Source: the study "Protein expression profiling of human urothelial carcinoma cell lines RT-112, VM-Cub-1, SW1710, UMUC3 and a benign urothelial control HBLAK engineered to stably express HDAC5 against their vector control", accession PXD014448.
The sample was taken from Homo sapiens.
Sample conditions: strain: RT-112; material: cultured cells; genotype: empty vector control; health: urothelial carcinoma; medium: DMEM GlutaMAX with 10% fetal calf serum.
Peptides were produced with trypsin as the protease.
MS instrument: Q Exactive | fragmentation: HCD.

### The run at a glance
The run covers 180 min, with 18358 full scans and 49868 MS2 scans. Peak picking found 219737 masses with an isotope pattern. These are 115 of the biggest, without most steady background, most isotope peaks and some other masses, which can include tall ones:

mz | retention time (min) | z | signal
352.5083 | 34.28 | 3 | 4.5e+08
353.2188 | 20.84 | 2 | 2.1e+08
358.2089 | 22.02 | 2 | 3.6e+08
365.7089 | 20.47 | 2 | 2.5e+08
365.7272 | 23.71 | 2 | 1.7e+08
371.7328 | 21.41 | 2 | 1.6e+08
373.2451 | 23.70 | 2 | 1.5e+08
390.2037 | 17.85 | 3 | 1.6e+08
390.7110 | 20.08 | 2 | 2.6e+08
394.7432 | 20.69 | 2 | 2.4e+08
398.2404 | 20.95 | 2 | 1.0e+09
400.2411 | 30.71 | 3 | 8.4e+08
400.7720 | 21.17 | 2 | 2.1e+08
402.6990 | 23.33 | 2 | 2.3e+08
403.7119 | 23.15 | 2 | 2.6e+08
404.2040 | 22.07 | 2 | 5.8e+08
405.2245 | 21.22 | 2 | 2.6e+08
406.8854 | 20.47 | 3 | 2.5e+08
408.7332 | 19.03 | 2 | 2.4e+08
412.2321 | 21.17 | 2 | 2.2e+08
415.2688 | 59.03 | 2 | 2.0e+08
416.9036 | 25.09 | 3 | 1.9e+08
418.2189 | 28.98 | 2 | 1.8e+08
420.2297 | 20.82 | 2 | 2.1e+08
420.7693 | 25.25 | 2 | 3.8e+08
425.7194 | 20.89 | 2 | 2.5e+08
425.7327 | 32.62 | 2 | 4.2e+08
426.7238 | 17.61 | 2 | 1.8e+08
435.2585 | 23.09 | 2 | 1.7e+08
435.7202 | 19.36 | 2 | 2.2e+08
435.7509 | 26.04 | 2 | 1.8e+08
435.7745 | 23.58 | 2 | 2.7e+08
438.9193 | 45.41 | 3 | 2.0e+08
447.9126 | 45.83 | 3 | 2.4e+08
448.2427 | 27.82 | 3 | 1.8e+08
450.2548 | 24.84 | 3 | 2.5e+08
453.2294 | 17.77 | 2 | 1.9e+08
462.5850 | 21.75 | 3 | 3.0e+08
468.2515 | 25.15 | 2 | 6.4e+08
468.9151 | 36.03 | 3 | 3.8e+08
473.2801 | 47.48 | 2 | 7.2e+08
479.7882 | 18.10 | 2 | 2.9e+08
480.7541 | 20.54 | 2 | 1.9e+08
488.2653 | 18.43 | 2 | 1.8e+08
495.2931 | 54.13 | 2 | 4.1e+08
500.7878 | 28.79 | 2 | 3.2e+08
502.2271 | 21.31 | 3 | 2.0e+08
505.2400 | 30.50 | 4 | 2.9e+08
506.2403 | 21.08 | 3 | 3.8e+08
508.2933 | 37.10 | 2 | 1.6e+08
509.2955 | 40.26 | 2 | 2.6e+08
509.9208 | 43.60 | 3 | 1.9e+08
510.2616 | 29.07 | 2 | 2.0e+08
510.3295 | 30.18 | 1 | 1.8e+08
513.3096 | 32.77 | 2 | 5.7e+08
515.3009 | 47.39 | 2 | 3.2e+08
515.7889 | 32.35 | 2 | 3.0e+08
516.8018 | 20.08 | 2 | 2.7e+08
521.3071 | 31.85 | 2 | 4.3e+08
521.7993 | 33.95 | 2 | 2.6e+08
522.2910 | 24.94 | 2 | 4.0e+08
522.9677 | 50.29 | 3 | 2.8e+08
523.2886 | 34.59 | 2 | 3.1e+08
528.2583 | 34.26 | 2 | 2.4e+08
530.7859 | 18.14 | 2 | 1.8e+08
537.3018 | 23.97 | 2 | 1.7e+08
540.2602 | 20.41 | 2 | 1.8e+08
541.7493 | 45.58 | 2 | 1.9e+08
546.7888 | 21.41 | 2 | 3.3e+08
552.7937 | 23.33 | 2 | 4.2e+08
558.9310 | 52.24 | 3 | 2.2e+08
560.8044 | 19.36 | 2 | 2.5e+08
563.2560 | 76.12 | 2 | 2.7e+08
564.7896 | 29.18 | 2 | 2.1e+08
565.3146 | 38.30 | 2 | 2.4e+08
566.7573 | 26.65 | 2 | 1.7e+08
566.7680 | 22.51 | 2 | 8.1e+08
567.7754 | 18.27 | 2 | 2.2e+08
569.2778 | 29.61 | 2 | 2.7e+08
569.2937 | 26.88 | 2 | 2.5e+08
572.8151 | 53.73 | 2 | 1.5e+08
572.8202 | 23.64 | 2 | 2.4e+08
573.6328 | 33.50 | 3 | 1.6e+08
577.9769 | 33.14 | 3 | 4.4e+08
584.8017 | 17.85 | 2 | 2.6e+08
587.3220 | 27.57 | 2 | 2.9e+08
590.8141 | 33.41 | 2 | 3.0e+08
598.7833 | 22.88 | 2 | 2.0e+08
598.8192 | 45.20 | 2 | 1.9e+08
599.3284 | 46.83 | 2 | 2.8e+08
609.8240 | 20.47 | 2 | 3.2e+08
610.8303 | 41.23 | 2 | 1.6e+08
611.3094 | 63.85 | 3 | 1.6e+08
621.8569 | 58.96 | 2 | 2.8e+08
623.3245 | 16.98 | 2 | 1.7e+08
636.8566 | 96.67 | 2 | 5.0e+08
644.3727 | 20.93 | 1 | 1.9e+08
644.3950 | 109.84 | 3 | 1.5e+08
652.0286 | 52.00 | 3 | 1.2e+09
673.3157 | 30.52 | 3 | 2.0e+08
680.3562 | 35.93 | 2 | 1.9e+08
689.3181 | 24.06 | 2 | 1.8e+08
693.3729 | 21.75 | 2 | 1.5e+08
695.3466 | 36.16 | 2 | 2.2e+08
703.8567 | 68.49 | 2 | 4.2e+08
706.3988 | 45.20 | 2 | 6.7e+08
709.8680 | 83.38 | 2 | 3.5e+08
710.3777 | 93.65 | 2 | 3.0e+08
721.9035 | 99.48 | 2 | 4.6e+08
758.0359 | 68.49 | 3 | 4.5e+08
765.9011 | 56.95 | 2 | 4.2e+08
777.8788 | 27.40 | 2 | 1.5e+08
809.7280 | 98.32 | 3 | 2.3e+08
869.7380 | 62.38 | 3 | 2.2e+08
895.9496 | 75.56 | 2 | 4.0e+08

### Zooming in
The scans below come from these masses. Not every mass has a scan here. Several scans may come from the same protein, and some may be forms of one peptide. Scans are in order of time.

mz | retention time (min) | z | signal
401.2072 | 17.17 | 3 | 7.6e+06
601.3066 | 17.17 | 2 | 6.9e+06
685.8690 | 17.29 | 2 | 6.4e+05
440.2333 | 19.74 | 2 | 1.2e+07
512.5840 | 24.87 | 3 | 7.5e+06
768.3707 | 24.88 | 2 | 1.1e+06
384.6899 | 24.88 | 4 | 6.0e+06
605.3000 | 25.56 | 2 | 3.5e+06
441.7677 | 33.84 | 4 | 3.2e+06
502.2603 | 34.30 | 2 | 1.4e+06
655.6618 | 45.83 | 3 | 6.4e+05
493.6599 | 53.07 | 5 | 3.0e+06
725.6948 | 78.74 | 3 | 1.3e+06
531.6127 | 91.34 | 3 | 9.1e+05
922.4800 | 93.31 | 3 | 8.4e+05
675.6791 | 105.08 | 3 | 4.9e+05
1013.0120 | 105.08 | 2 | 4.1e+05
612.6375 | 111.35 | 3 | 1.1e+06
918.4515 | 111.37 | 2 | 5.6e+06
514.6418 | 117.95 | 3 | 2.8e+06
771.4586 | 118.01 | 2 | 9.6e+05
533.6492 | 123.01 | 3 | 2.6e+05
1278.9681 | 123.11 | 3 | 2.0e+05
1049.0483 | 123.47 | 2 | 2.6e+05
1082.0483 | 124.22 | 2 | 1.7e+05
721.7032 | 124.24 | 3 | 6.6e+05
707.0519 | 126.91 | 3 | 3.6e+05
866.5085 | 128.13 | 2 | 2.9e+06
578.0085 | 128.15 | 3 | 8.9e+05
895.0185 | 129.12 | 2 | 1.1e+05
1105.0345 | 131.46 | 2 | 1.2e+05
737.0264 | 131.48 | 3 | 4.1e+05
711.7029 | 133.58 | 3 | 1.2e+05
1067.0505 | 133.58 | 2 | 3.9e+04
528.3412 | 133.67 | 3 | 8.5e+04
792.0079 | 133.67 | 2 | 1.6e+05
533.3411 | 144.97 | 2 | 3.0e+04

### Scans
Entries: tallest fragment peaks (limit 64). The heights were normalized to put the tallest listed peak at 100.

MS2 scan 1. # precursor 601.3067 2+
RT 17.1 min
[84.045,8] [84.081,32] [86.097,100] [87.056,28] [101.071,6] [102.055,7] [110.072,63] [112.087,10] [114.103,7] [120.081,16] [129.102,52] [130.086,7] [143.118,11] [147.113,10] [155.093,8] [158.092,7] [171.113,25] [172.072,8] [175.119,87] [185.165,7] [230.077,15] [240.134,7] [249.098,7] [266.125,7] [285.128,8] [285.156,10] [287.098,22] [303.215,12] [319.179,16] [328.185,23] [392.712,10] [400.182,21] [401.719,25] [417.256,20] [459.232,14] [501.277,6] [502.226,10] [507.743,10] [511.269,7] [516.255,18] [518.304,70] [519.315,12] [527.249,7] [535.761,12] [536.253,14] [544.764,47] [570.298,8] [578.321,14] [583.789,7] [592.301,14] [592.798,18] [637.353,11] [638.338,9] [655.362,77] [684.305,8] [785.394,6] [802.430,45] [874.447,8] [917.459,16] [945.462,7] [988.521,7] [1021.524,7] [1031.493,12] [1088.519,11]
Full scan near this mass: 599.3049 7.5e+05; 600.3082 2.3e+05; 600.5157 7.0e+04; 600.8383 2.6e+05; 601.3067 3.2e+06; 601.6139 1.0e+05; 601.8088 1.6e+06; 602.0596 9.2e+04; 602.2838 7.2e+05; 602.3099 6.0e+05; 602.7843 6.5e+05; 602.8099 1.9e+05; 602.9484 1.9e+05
Plausible peptides:
- LGNDFHTNKR (high)
Labelled peaks:
84.081: imm(K-17)
86.097: imm(L/I)
87.056: imm(N)
110.072: imm(H)
112.087: imm(R-17)
120.081: imm(F)
143.118: a2
158.092: y1-17
171.113: b2
172.072: internal GN
175.119: y1
230.077: internal ND
285.156: b3
287.098: internal GND
303.215: y2
319.179: y5-18^2
328.185: y5^2
392.712: y6-18^2
400.182: b4
401.719: y6^2
417.256: y3
459.232: y7^2
501.277: y4-17
507.743: y8-17^2
516.255: y8^2
518.304: y4
535.761: y9-18^2
536.253: y9-17^2
544.764: y9^2
592.301: precursor-18^2
592.798: precursor-17^2
637.353: y5-18
638.338: y5-17
655.362: y5
684.305: b6
802.430: y6
917.459: y7
1031.493: y8
1088.519: y9

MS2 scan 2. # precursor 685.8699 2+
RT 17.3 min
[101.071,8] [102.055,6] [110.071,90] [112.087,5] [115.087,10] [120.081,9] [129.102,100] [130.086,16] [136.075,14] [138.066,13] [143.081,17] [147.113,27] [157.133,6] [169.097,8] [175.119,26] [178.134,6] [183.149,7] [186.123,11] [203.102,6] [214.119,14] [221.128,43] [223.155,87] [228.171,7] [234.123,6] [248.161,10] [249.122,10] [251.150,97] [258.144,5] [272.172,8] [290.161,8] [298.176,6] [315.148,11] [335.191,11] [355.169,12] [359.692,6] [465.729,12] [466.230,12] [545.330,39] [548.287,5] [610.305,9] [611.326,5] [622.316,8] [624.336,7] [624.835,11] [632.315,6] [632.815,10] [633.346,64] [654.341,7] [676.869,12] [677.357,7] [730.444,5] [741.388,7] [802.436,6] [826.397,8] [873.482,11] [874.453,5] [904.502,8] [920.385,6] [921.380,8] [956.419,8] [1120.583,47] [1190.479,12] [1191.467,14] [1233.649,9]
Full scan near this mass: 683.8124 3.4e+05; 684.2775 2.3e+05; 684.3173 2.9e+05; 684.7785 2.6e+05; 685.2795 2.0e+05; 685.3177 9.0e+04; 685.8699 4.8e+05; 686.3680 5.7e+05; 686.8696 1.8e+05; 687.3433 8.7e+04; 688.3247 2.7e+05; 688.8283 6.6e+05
Plausible peptides:
- HLSESSGKPLSTK (high)
Labelled peaks:
102.055: imm(E)
110.071: imm(H)
129.102: y1-18
130.086: y1-17
147.113: y1
186.123: internal GK
223.155: a2
248.161: y2
251.150: b2
298.176: internal PLS
335.191: y3
545.330: y5
676.869: precursor-18^2
677.357: precursor-17^2
730.444: y7
826.397: b8
904.502: y9
1120.583: y11
1233.649: y12

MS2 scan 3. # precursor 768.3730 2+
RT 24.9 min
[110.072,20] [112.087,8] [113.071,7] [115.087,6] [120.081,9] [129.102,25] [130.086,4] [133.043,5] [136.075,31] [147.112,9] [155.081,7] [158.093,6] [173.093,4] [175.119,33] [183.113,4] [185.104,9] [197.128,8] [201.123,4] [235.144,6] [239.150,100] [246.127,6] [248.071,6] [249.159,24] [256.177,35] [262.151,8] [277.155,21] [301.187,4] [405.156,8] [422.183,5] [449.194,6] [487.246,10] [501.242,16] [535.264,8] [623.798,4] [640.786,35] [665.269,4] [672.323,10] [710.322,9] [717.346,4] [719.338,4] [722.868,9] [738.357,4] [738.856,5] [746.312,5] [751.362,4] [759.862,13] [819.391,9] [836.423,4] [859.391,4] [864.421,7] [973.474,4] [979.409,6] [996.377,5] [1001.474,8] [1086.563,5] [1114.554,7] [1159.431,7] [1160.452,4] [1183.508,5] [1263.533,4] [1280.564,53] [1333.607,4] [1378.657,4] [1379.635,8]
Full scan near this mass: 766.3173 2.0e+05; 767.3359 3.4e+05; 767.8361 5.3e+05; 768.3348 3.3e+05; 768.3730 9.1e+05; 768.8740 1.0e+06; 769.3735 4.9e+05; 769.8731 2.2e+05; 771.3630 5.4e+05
Plausible peptides:
- VRPGFC(cam)FHLC(cam)SR (high)
Labelled peaks:
110.072: imm(H)
112.087: imm(R-17)
120.081: imm(F)
133.043: imm(C(cam))
155.081: internal PG
158.093: y1-17
175.119: y1
239.150: b2-17
248.071: internal C(cam)S
256.177: b2
262.151: y2
405.156: y3-17
422.183: y3
501.242: b8^2
535.264: y4
640.786: y10^2
672.323: y5
710.322: y11-17^2
717.346: b6
759.862: precursor-17^2
819.391: y6
836.423: a7
864.421: b7
973.474: a8
1001.474: b8
1086.563: a9
1114.554: b9
1183.508: y9
1263.533: y10-17
1280.564: y10

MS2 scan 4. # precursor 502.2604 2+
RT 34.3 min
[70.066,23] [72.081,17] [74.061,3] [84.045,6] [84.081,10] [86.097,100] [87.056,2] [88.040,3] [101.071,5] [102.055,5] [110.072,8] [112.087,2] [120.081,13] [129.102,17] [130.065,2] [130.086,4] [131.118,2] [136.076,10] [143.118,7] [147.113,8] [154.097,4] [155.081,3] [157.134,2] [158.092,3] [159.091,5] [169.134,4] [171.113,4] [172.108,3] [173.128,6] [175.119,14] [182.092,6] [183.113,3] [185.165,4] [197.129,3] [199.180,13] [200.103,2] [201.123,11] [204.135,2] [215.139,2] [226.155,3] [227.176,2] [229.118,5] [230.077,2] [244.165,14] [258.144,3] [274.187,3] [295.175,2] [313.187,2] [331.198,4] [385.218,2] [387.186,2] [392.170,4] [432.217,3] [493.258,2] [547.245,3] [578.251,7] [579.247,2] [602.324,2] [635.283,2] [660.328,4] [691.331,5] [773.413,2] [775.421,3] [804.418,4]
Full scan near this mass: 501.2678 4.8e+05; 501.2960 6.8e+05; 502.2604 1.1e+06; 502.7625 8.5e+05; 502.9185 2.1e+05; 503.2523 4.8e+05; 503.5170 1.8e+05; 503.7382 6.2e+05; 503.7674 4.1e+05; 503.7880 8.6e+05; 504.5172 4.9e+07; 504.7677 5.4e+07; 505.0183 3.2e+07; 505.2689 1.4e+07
Plausible peptides:
- QALLWGC(cam)R (high)
Labelled peaks:
84.045: imm(Q-17)
86.097: imm(L/I)
101.071: a1
112.087: imm(R-17)
158.092: y1-17
159.091: imm(W)
172.108: a2
175.119: y1
182.092: b2-18
200.103: b2
295.175: b3-18
313.187: b3
392.170: y3
493.258: precursor-18^2
578.251: y4
691.331: y5
804.418: y6

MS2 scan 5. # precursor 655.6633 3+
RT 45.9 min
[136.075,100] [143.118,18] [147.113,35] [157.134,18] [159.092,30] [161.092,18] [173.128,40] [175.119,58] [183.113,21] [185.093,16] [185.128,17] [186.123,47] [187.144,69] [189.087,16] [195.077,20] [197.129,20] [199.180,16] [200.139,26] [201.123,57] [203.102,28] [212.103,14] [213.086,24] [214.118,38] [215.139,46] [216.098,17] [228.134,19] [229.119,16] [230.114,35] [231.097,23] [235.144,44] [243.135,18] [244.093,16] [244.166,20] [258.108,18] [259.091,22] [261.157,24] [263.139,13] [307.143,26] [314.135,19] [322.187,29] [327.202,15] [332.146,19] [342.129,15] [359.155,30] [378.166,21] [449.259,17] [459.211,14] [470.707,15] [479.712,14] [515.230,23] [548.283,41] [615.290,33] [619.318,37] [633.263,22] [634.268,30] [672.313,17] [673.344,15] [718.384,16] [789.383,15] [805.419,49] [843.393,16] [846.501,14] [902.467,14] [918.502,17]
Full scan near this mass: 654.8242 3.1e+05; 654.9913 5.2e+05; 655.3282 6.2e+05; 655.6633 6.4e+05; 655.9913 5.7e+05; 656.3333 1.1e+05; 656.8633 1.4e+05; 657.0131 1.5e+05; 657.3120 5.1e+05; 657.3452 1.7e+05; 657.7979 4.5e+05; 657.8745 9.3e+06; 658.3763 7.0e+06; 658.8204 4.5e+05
Plausible peptides:
- EEWHGHVTALSVAPEFR (fairly high)
Labelled peaks:
159.092: imm(W)
175.119: y1
231.097: a2
259.091: b2
322.187: y2
332.146: internal HGH
479.712: b8-18^2
515.230: b9-18^2
548.283: y4
615.290: b11-18^2
619.318: y5
718.384: y6
805.419: y7
918.502: y8

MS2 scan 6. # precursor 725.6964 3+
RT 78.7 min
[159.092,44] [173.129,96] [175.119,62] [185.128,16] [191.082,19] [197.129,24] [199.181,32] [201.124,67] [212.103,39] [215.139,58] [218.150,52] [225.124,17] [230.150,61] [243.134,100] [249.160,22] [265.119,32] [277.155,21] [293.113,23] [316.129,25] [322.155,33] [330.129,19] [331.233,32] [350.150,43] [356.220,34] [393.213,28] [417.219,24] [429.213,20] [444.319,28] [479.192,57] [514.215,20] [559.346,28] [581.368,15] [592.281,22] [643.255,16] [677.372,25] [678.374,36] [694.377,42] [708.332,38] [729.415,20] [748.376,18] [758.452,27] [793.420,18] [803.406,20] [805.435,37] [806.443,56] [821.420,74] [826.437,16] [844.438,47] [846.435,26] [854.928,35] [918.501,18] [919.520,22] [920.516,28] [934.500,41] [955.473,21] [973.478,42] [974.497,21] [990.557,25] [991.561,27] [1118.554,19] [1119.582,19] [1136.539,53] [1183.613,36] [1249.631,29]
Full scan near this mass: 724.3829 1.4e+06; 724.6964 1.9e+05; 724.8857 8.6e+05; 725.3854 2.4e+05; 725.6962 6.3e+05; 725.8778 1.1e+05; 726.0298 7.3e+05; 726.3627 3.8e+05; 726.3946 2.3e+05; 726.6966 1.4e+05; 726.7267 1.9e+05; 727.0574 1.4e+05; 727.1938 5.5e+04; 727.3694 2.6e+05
Plausible peptides:
- TKYWELIYEDSM(cam)DLIAK (low)
- TKYWELIYE(cam)DSMDLIAK (very low)
- TKYWELIYED(cam)SMDLIAK (very low)
The site of the modification is ambiguous.
Labelled peaks (top candidate):
159.092: imm(W)
201.124: y2-17
218.150: y2
230.150: b2
331.233: y3
356.220: internal ELI
393.213: b3
429.213: internal WEL
444.319: y4
479.192: internal YWE
559.346: y5
592.281: internal YWEL
708.332: b5
793.420: a6
803.406: b6-18
821.420: b6
934.500: b7

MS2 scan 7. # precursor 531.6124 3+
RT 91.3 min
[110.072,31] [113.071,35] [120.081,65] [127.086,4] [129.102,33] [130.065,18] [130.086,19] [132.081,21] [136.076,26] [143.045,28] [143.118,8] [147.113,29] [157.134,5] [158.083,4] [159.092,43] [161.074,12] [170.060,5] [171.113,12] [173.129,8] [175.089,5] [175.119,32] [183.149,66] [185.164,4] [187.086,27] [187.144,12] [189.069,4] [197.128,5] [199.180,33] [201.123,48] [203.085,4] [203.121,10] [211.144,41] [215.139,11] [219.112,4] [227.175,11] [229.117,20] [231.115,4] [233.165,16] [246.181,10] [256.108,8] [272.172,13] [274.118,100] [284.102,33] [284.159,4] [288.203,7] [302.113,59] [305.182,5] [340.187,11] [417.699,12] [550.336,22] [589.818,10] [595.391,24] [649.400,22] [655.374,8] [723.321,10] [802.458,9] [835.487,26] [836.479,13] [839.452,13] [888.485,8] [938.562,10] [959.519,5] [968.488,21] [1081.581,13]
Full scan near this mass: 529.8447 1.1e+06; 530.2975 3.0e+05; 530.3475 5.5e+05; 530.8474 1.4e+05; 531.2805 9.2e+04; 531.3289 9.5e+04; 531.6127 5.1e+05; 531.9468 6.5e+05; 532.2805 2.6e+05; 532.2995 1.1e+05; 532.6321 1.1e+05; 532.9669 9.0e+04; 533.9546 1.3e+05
Plausible peptides:
- DWLPLEGWNHVVK (high)
Labelled peaks:
110.072: imm(H)
129.102: y1-18
130.086: y1-17
147.113: y1
159.092: imm(W)
173.129: y3^2
246.181: y2
274.118: a2
284.102: b2-18
302.113: b2
340.187: internal PLE
589.818: y10^2
839.452: y7
968.488: y8
1081.581: y9

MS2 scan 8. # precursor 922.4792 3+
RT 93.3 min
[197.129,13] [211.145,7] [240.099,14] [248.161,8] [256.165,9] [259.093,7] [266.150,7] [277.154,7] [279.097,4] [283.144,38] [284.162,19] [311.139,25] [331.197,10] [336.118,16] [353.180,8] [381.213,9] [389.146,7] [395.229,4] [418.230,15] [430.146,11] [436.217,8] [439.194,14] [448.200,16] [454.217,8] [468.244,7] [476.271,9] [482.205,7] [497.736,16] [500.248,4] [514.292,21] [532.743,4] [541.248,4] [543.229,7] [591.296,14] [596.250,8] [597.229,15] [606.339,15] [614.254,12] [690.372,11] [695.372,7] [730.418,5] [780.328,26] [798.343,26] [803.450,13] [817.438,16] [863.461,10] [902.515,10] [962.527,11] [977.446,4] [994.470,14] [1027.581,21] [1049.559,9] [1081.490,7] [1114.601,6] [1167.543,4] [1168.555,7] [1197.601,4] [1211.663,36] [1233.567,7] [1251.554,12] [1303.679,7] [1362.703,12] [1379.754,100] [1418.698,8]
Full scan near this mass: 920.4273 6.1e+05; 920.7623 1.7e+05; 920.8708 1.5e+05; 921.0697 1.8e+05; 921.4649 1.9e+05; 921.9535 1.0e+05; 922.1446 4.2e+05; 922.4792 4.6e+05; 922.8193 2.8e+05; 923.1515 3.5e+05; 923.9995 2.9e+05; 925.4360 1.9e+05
Plausible peptides:
- DGSVSSLLKVFNDQSASDHIVQFLR as its M+3 isotope (low)
Labelled peaks:
514.292: y8^2
994.470: b19^2
1027.581: y8
1114.601: y9
1362.703: b13

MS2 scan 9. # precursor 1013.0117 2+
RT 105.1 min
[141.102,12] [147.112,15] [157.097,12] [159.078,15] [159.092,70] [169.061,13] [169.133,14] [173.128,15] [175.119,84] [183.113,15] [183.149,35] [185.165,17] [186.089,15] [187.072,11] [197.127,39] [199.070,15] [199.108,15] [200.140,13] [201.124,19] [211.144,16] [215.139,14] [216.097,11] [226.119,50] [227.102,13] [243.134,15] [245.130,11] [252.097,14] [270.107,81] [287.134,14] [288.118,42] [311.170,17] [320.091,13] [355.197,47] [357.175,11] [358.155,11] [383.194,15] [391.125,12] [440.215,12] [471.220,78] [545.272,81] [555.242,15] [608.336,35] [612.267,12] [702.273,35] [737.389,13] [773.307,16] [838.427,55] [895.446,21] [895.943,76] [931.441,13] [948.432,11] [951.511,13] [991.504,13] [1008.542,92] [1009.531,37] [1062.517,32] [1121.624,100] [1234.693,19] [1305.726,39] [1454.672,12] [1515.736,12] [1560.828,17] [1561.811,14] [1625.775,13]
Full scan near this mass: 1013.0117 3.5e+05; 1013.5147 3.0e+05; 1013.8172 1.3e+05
Plausible peptides:
- EGTIGDM(ox)AILGITESFQVK (high)
Labelled peaks:
147.112: y1
159.078: a2
169.061: b2-18
187.072: b2
270.107: b3-18
288.118: b3
320.091: internal GDM(ox)
383.194: b4-18
391.125: internal GDM(ox)A
440.215: b5-18
555.242: b6-18
608.336: y5
702.273: b7-18
737.389: y6
773.307: b8-18
838.427: y7
951.511: y8
991.504: y9-17
1008.542: y9
1121.624: y10
1234.693: y11
1305.726: y12
1560.828: y15-64

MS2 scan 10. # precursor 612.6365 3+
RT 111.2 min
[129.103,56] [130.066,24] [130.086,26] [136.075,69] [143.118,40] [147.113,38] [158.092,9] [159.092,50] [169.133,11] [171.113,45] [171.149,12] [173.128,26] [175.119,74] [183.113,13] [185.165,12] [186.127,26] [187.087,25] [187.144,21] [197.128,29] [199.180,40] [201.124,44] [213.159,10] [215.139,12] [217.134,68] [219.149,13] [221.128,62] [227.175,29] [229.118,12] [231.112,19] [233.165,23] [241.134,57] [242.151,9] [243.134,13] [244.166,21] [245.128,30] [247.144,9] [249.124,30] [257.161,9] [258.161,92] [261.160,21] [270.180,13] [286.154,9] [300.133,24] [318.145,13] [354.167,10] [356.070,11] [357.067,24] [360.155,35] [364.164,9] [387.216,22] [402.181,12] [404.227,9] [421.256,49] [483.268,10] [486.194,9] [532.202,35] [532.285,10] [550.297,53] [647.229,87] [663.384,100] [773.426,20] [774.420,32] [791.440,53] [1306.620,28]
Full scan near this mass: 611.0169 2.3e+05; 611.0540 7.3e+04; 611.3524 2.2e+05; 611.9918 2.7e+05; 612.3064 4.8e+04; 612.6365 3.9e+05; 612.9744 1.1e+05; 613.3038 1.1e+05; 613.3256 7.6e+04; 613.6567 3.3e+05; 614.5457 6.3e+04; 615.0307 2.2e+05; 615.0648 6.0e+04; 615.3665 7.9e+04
Plausible peptides:
- WVPFDGDDIQLEFVR (high)
Labelled peaks:
158.092: y1-17
159.092: imm(W)
175.119: y1
257.161: y2-17
258.161: a2
286.154: b2
360.155: internal PFD
387.216: y6-18^2
404.227: y3-17
421.256: y3
532.202: internal PFDGD
532.285: y4-18
550.297: y4
647.229: internal PFDGDD
663.384: y5
773.426: y6-18
774.420: y6-17
791.440: y6
1306.620: y11

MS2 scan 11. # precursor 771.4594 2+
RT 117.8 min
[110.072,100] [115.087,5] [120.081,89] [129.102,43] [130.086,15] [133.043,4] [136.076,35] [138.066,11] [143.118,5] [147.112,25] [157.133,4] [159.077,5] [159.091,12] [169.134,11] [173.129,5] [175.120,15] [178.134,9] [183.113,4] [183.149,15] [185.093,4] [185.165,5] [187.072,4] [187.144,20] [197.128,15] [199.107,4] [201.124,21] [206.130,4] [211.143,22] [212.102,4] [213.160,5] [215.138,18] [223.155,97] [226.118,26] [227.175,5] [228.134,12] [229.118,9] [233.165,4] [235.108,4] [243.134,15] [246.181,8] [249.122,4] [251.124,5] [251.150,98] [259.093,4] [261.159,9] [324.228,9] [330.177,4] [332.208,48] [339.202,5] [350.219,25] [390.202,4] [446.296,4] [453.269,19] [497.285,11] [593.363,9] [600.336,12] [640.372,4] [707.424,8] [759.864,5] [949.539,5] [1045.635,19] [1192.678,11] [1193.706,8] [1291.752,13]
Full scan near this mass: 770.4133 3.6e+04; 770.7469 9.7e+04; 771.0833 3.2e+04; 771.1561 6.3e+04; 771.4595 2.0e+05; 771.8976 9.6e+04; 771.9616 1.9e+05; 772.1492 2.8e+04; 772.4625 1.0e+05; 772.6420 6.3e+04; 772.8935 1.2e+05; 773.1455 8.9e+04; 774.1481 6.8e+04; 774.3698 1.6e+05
Plausible peptides:
- HLVFPLLEFLSVK (high)
Labelled peaks:
110.072: imm(H)
120.081: imm(F)
129.102: y1-18
130.086: y1-17
147.112: y1
173.129: internal LS-28
183.113: internal LS-18
183.149: internal PL-28
185.165: internal LV-28
201.124: internal LS
211.143: internal PL
213.160: internal LV
215.138: internal LE-28
223.155: a2
227.175: internal LL
233.165: internal FL-28
243.134: internal LE
246.181: y2
251.150: b2
261.159: internal FL
324.228: internal PLL
332.208: b3-18
350.219: b3
390.202: internal LEF
446.296: y4
453.269: internal PLLE
497.285: b4
593.363: y5
600.336: internal PLLEF
707.424: b6
949.539: b8
1045.635: y9
1192.678: y10
1291.752: y11

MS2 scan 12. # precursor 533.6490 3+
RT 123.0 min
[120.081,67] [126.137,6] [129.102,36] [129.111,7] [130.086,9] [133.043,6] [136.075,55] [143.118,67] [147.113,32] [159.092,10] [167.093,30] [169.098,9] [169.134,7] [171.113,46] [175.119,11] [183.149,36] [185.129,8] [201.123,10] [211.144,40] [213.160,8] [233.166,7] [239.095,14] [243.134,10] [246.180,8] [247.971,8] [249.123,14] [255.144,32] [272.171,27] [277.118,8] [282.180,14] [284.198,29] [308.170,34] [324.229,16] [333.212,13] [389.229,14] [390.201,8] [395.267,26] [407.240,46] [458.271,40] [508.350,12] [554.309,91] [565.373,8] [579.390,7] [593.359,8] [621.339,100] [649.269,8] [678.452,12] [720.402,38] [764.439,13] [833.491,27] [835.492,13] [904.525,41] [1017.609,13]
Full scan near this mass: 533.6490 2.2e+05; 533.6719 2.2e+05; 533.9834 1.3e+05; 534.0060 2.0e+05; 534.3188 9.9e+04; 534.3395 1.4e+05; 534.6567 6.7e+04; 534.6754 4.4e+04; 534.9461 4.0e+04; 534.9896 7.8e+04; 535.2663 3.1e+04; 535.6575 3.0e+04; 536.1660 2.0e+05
Against scan 11, this peptide measures about 57.02 Da heavier. Recurring here: that scan's y1, y2 and y5. Moved by the same mass: that scan's b2 to 308.170, b3 to 407.240, b4 to 554.309, b6 to 764.439.
Plausible peptides:
- (cam)-HLVFPLLEFLSVK (low)
- H(cam)LVFPLLEFLSVK (very low)
The site of the modification is ambiguous.
Labelled peaks (top candidate):
120.081: imm(F)
129.102: y1-18
130.086: y1-17
147.113: y1
167.093: a1
246.180: y2
308.170: b2
324.229: internal PLL
333.212: y3
389.229: b3-18
390.201: internal LEF
407.240: b3
554.309: b4
593.359: y5
764.439: b6
835.492: y7

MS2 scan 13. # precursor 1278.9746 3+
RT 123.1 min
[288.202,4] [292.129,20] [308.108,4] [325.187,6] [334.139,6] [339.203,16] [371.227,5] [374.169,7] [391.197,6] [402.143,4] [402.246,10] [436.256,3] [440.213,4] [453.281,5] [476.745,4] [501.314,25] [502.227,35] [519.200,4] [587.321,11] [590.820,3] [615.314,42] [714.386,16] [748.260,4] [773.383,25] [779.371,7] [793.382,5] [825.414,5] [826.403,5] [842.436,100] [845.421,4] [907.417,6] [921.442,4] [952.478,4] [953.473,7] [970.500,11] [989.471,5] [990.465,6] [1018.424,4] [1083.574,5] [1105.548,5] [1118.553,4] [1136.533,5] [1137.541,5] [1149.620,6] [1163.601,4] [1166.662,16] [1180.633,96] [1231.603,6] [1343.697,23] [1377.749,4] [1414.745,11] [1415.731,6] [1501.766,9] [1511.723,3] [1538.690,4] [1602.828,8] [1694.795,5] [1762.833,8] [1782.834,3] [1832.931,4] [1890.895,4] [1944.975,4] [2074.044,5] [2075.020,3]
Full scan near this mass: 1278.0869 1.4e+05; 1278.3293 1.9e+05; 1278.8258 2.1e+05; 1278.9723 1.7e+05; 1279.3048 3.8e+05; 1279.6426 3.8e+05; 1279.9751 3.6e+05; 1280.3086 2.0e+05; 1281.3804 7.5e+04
Plausible peptides:
- (pyro)-QVYQIVKPLNPNFC(cam)FLQC(cam)TSAYPLQPEDVNLR (high)
Labelled peaks:
288.202: y2
292.129: internal YQ
308.108: internal FC(cam)
325.187: internal PLN
339.203: internal PLQ
374.169: b3
391.197: internal VYQ
402.246: y3
436.256: internal PLQP
453.281: internal KPLN
476.745: y8-18^2
501.314: y4
502.227: b4
519.200: internal PNFC(cam)
587.321: a5
590.820: y10^2
615.314: b5
714.386: b6
793.382: y14-17^2
825.414: y7-17
842.436: y7
952.478: y8-18
953.473: y8-17
970.500: y8
1083.574: y9
1149.620: b10-17
1163.601: y10-17
1166.662: b10
1180.633: y10
1343.697: y11
1377.749: b12
1414.745: y12
1501.766: y13
1602.828: y14
1762.833: y15
1890.895: y16
1944.975: b16

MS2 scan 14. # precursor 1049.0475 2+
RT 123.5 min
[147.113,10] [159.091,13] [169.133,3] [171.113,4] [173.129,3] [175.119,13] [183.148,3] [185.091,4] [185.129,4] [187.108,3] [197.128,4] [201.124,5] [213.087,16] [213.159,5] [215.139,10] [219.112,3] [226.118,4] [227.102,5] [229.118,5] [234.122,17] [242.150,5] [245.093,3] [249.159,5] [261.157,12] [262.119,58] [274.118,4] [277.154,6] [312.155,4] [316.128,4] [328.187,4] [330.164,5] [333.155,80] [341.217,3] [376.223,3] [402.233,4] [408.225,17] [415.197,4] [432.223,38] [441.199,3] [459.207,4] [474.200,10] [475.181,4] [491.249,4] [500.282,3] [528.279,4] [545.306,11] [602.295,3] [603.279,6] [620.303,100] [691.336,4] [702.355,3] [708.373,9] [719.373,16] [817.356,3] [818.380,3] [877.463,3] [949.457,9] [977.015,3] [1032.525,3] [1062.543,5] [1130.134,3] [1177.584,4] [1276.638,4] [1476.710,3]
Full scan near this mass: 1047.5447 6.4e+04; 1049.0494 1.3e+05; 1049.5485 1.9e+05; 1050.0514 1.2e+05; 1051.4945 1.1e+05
Plausible peptides:
- NFAVIYLVDITEVPDFNK (high)
Labelled peaks:
147.113: y1
169.133: internal VP-28
171.113: internal AV
185.091: internal PD-28
197.128: internal VP
201.124: internal DI-28
213.087: internal PD
213.159: internal VI
215.139: internal IT
219.112: internal FA
229.118: internal DI
234.122: a2
245.093: b2-17
249.159: internal IY-28
261.157: y2
262.119: b2
277.154: internal IY
312.155: internal VPD
316.128: b3-17
328.187: internal LVD
330.164: internal DIT
333.155: b3
376.223: internal VIY
408.225: y3
415.197: b4-17
432.223: b4
441.199: internal EVPD
459.207: internal DITE
474.200: internal PDFN
491.249: internal YLVD
528.279: b5-17
545.306: b5
602.295: y5-18
603.279: y5-17
620.303: y5
691.336: b6-17
702.355: y6-17
708.373: b6
719.373: y6
949.457: y8
1062.543: y9
1177.584: y10
1276.638: y11

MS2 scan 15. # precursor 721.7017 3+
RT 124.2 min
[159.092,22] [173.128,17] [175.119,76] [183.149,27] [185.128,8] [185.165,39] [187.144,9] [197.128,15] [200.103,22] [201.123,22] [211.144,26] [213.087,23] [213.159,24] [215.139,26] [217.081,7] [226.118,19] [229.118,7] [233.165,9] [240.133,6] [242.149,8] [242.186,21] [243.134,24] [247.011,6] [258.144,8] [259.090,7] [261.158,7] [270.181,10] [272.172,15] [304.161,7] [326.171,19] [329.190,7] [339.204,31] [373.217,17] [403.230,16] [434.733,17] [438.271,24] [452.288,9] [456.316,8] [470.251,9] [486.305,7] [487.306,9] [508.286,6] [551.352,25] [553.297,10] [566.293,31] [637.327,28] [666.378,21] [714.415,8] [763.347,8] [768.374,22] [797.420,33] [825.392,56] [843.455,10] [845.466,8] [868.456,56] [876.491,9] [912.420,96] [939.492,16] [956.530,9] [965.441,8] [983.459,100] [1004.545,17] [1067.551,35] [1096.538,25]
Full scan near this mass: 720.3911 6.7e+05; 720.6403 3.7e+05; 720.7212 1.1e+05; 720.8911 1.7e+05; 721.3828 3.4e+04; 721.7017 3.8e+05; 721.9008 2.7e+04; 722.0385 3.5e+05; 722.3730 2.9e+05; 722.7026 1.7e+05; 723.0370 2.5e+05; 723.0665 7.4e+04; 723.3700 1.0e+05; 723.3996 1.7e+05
Plausible peptides:
- LPQLVDMAAQIASGMAYVER (high)
Labelled peaks:
175.119: y1
183.149: a2
185.128: internal IA
185.165: internal LV-28
200.103: internal AQ
201.123: internal VE-28
211.144: b2
213.159: internal LV
226.118: internal PQ
229.118: internal VE
242.149: internal QL
304.161: y2
339.204: b3
403.230: y3
438.271: internal PQLV
452.288: b4
551.352: b5
553.297: internal PQLVD
566.293: y4
637.327: y5
666.378: b6
768.374: y6
797.420: b7
825.392: y7
868.456: b8
912.420: y8
939.492: b9
965.441: y9-18
983.459: y9
1067.551: b10
1096.538: y10

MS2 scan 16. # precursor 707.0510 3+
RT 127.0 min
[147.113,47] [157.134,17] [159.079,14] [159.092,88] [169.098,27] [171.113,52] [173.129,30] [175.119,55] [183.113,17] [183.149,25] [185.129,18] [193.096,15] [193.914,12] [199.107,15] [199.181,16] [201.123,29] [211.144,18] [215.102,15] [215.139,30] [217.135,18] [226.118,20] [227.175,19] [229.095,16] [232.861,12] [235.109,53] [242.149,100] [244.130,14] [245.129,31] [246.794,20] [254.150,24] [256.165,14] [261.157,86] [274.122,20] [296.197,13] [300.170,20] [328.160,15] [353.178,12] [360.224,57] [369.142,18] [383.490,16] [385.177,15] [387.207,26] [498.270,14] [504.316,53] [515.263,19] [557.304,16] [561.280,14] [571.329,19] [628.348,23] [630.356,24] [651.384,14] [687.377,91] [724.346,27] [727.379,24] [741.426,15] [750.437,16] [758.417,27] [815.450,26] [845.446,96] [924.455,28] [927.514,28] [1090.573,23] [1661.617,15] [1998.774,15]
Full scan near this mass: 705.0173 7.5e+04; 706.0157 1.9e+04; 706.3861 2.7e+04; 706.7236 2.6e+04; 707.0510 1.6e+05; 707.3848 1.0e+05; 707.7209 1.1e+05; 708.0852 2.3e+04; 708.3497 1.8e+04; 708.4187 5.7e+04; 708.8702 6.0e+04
Plausible peptides:
- VAALC(cam)LLWYALSAGGNVVNK (high)
Labelled peaks:
147.113: y1
157.134: internal AL-28
159.092: imm(W)
171.113: b2
173.129: internal LS-28
183.113: internal LS-18
185.129: internal AL
199.181: internal LL-28
201.123: internal LS
227.175: internal LL
229.095: internal GGN
235.109: internal YA
242.149: b3
244.130: y2-17
256.165: internal AAL
261.157: y2
274.122: internal LC(cam)
300.170: internal LW
328.160: internal GGNV
360.224: y3
387.207: internal LC(cam)L
515.263: b5
628.348: b6
630.356: y6
687.377: y7
741.426: b7
758.417: y8
845.446: y9
927.514: b8
1090.573: b9

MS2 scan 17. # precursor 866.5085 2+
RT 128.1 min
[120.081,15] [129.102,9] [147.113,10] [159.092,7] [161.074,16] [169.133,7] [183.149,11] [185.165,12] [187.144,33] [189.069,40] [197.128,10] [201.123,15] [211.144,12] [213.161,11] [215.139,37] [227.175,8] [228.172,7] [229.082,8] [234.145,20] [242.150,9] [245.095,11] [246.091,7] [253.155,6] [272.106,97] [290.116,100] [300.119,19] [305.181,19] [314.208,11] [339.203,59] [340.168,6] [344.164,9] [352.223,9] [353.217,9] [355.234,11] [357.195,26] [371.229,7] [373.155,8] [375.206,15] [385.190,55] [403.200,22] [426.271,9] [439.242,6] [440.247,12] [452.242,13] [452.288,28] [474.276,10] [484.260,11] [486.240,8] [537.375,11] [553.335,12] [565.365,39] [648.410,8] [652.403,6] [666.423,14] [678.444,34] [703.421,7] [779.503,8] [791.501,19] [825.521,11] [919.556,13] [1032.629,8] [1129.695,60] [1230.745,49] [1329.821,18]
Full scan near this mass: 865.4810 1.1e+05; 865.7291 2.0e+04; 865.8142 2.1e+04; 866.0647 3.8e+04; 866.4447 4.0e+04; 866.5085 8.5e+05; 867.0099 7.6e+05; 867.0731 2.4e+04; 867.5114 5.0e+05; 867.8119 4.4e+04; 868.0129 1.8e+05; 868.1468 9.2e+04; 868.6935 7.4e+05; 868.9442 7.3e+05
Plausible peptides:
- GMTLVTPLQLLLFASK (high)
Labelled peaks:
120.081: imm(F)
129.102: y1-18
147.113: y1
161.074: a2
183.149: internal PL-28
185.165: internal LV-28
187.144: internal TL-28
189.069: b2
197.128: internal TL-18
201.123: internal VT
211.144: internal PL
213.161: internal LV
215.139: internal TL
227.175: internal LL
234.145: y2
242.150: internal LQ
272.106: b3-18
290.116: b3
305.181: y3
314.208: internal TLV
339.203: internal PLQ
355.234: internal LQL
375.206: a4
385.190: b4-18
403.200: b4
440.247: internal TPLQ
452.288: internal PLQL
484.260: b5-18
565.365: internal PLQLL
791.501: y7
919.556: y8
1129.695: y10
1230.745: y11
1329.821: y12

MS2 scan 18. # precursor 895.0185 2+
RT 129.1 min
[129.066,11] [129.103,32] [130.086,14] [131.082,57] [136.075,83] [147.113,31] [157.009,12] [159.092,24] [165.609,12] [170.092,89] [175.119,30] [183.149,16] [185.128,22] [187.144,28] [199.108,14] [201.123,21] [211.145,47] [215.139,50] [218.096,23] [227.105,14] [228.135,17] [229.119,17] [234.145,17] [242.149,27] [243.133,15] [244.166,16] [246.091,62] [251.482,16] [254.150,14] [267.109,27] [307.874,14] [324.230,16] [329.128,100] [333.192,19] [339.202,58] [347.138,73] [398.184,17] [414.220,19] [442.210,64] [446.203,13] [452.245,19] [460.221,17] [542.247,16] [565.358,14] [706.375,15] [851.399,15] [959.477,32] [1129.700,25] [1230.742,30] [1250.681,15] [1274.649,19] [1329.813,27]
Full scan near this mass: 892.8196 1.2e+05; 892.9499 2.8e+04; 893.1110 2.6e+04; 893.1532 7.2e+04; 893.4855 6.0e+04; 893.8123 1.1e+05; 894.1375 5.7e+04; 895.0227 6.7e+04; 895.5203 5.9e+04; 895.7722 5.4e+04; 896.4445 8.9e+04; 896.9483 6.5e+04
Against scan 17, the neutral mass is about 57.02 Da heavier. The peaks in common include scan 17's y1, y2, y10, y11 and y12. Shifted by that mass: scan 17's b2 to 246.091, b3 to 347.138, b4 to 460.221.
Plausible peptides:
- (cam)-GMTLVTPLQLLLFASK (medium)
Labelled peaks:
129.103: y1-18
130.086: y1-17
147.113: y1
218.096: a2
234.145: y2
246.091: b2
329.128: b3-18
339.202: internal PLQ
347.138: b3
442.210: b4-18
452.245: y4
460.221: b4
565.358: y10^2
1129.700: y10
1230.742: y11
1329.813: y12

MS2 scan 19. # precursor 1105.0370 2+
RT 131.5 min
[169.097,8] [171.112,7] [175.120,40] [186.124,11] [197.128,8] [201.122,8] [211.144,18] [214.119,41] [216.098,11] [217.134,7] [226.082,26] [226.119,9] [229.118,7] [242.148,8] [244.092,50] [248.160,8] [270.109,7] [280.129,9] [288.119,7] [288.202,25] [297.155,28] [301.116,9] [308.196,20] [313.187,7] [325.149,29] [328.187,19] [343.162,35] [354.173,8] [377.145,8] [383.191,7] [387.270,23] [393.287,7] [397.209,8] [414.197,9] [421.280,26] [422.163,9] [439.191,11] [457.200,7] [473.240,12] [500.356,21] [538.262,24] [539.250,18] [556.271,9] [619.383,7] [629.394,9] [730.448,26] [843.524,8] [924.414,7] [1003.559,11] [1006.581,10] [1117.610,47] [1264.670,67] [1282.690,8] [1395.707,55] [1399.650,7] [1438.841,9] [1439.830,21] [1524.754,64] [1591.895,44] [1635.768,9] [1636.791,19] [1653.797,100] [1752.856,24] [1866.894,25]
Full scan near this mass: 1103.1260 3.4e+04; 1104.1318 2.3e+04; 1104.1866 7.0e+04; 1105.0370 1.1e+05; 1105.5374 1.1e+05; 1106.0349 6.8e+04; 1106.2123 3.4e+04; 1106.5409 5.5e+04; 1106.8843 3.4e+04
Plausible peptides:
- ENVNVEEMFNC(cam)ITELVLR (high)
Labelled peaks:
175.120: y1
186.124: internal NV-28
201.122: internal VE-28
214.119: internal NV
216.098: a2
226.082: b2-18
229.118: internal VE
244.092: b2
288.202: y2
313.187: internal VNV
325.149: b3-18
343.162: b3
387.270: y3
439.191: b4-18
457.200: b4
500.356: y4
538.262: b5-18
539.250: b5-17
556.271: b5
629.394: y5
730.448: y6
843.524: y7
1003.559: y8
1117.610: y9
1264.670: y10
1395.707: y11
1524.754: y12
1635.768: y13-18
1636.791: y13-17
1653.797: y13
1752.856: y14
1866.894: y15

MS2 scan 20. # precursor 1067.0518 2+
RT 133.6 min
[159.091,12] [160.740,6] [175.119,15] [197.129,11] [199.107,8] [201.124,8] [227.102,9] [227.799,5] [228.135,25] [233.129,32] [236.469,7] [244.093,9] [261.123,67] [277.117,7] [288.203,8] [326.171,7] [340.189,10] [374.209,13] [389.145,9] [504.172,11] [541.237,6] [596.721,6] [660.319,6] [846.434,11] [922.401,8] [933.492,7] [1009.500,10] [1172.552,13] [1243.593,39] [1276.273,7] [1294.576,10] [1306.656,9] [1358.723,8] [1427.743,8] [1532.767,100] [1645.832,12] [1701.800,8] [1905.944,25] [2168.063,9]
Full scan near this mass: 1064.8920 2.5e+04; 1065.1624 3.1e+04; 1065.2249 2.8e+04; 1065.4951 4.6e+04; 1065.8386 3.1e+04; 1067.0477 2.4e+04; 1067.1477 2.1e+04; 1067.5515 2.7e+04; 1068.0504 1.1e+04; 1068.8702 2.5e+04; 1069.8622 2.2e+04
Plausible peptides:
- VQPYLPELMEC(cam)MLQLLR (fairly high)
Labelled peaks:
175.119: y1
228.135: b2
288.203: y2
933.492: y7
1306.656: y10
1532.767: y12
1645.832: y13
1905.944: y15

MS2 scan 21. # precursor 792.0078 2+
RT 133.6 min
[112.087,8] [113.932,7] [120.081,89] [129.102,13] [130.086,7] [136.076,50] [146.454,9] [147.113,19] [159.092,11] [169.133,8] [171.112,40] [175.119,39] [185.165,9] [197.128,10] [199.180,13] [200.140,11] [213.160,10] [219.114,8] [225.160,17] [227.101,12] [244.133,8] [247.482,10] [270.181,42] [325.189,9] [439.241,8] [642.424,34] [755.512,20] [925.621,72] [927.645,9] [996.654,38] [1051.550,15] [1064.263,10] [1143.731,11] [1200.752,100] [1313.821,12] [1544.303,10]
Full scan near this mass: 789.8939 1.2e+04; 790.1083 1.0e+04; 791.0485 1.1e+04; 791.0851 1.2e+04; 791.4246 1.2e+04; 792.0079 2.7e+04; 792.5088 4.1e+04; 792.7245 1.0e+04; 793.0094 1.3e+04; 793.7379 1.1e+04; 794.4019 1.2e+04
Plausible peptides:
- LGVIGFAGLIGLLLAR (high)
Labelled peaks:
112.087: imm(R-17)
120.081: imm(F)
171.112: b2
175.119: y1
185.165: internal VI-28
213.160: internal VI
219.114: internal FA
270.181: b3
642.424: y6
755.512: y7
925.621: y9
996.654: y10
1143.731: y11
1200.752: y12
1313.821: y13

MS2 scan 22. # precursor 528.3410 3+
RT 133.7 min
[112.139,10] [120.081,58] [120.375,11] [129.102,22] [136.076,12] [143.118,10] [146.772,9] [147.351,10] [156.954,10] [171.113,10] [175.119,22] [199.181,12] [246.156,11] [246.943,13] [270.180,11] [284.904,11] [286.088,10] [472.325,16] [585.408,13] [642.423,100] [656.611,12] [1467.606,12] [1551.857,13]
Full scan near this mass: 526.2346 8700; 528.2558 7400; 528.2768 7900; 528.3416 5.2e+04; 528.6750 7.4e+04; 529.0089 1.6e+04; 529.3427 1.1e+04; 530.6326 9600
Same neutral mass as scan 21, at another charge and at about the same time. Recurring here: scan 21's b2, b3 and y1.
Plausible peptides:
- LGVIGFAGLIGLLLAR (fairly high)
Labelled peaks:
120.081: imm(F)
143.118: a2
171.113: b2
175.119: y1
246.156: y2
270.180: b3
472.325: y4
585.408: y5

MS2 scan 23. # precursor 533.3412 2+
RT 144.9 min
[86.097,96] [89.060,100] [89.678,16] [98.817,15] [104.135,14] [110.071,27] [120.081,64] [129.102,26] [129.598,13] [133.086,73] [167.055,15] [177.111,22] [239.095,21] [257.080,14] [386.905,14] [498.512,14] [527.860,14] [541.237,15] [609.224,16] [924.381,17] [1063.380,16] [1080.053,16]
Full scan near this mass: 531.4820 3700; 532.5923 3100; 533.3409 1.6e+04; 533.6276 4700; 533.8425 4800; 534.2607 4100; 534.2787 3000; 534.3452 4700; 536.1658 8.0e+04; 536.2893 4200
Plausible peptides:
- KRQIAAIHK as its M+1 isotope (low)
Labelled peaks:
86.097: imm(L/I)
110.071: imm(H)
129.102: y1-18

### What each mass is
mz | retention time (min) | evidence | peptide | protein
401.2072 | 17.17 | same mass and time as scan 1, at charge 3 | LGNDFHTNKR | RPS17
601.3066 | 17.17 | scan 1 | LGNDFHTNKR | RPS17
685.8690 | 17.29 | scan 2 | HLSESSGKPLSTK | MISP
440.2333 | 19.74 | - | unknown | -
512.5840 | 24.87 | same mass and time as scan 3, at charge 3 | VRPGFC(cam)FHLC(cam)SR | DHX9
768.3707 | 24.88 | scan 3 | VRPGFC(cam)FHLC(cam)SR | DHX9
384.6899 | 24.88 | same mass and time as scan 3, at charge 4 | VRPGFC(cam)FHLC(cam)SR | DHX9
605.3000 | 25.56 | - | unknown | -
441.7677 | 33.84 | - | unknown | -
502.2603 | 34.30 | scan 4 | QALLWGC(cam)R | PLCB3
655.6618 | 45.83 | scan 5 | EEWHGHVTALSVAPEFR | NAA20
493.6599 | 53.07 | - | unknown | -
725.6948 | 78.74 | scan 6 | TKYWELIYEDSM(cam)DLIAK (uncertain) | CS, if the peptide is right
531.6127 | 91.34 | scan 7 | DWLPLEGWNHVVK | GEMIN4
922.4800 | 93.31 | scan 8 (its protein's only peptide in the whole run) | DGSVSSLLKVFNDQSASDHIVQFLR as its M+3 isotope (only a guess) | OTUB2, if the peptide is right (rests on one peptide)
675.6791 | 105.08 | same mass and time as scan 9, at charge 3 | EGTIGDM(ox)AILGITESFQVK | CCT2
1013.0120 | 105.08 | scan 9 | EGTIGDM(ox)AILGITESFQVK | CCT2
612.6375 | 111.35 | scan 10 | WVPFDGDDIQLEFVR | DDOST
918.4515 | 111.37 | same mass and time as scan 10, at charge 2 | WVPFDGDDIQLEFVR | DDOST
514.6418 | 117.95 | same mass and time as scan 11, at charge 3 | HLVFPLLEFLSVK | EIF3E
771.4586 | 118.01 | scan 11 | HLVFPLLEFLSVK | EIF3E
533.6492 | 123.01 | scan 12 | (cam)-HLVFPLLEFLSVK (uncertain) | EIF3E, if the peptide is right
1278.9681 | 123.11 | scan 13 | (pyro)-QVYQIVKPLNPNFC(cam)FLQC(cam)TSAYPLQPEDVNLR | NANS
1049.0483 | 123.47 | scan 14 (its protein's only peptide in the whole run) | NFAVIYLVDITEVPDFNK | TXNL4A (rests on one peptide)
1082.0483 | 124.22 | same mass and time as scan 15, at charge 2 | LPQLVDMAAQIASGMAYVER | SRC
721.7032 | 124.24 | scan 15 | LPQLVDMAAQIASGMAYVER | SRC
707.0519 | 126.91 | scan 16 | VAALC(cam)LLWYALSAGGNVVNK | SLC35E1
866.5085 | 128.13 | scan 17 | GMTLVTPLQLLLFASK | DHX9
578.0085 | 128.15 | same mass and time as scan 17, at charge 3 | GMTLVTPLQLLLFASK | DHX9
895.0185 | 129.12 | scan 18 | (cam)-GMTLVTPLQLLLFASK (uncertain) | DHX9, if the peptide is right
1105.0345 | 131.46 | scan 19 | ENVNVEEMFNC(cam)ITELVLR | RAB35
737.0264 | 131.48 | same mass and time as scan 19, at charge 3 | ENVNVEEMFNC(cam)ITELVLR | RAB35
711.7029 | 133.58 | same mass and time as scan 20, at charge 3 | VQPYLPELMEC(cam)MLQLLR | IPO4
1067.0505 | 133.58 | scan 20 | VQPYLPELMEC(cam)MLQLLR | IPO4
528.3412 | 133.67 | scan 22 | LGVIGFAGLIGLLLAR | APOO
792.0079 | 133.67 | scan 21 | LGVIGFAGLIGLLLAR | APOO
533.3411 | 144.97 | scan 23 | KRQIAAIHK as its M+1 isotope (uncertain) | SMC3, if the peptide is right

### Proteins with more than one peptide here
- Scans 3 and 17: 2 peptides of ATP-dependent RNA helicase A (DHX9, Q08211). These scans cover residues 768-779 and 1058-1073 of its 1270 residues. Scan 18 may belong here too.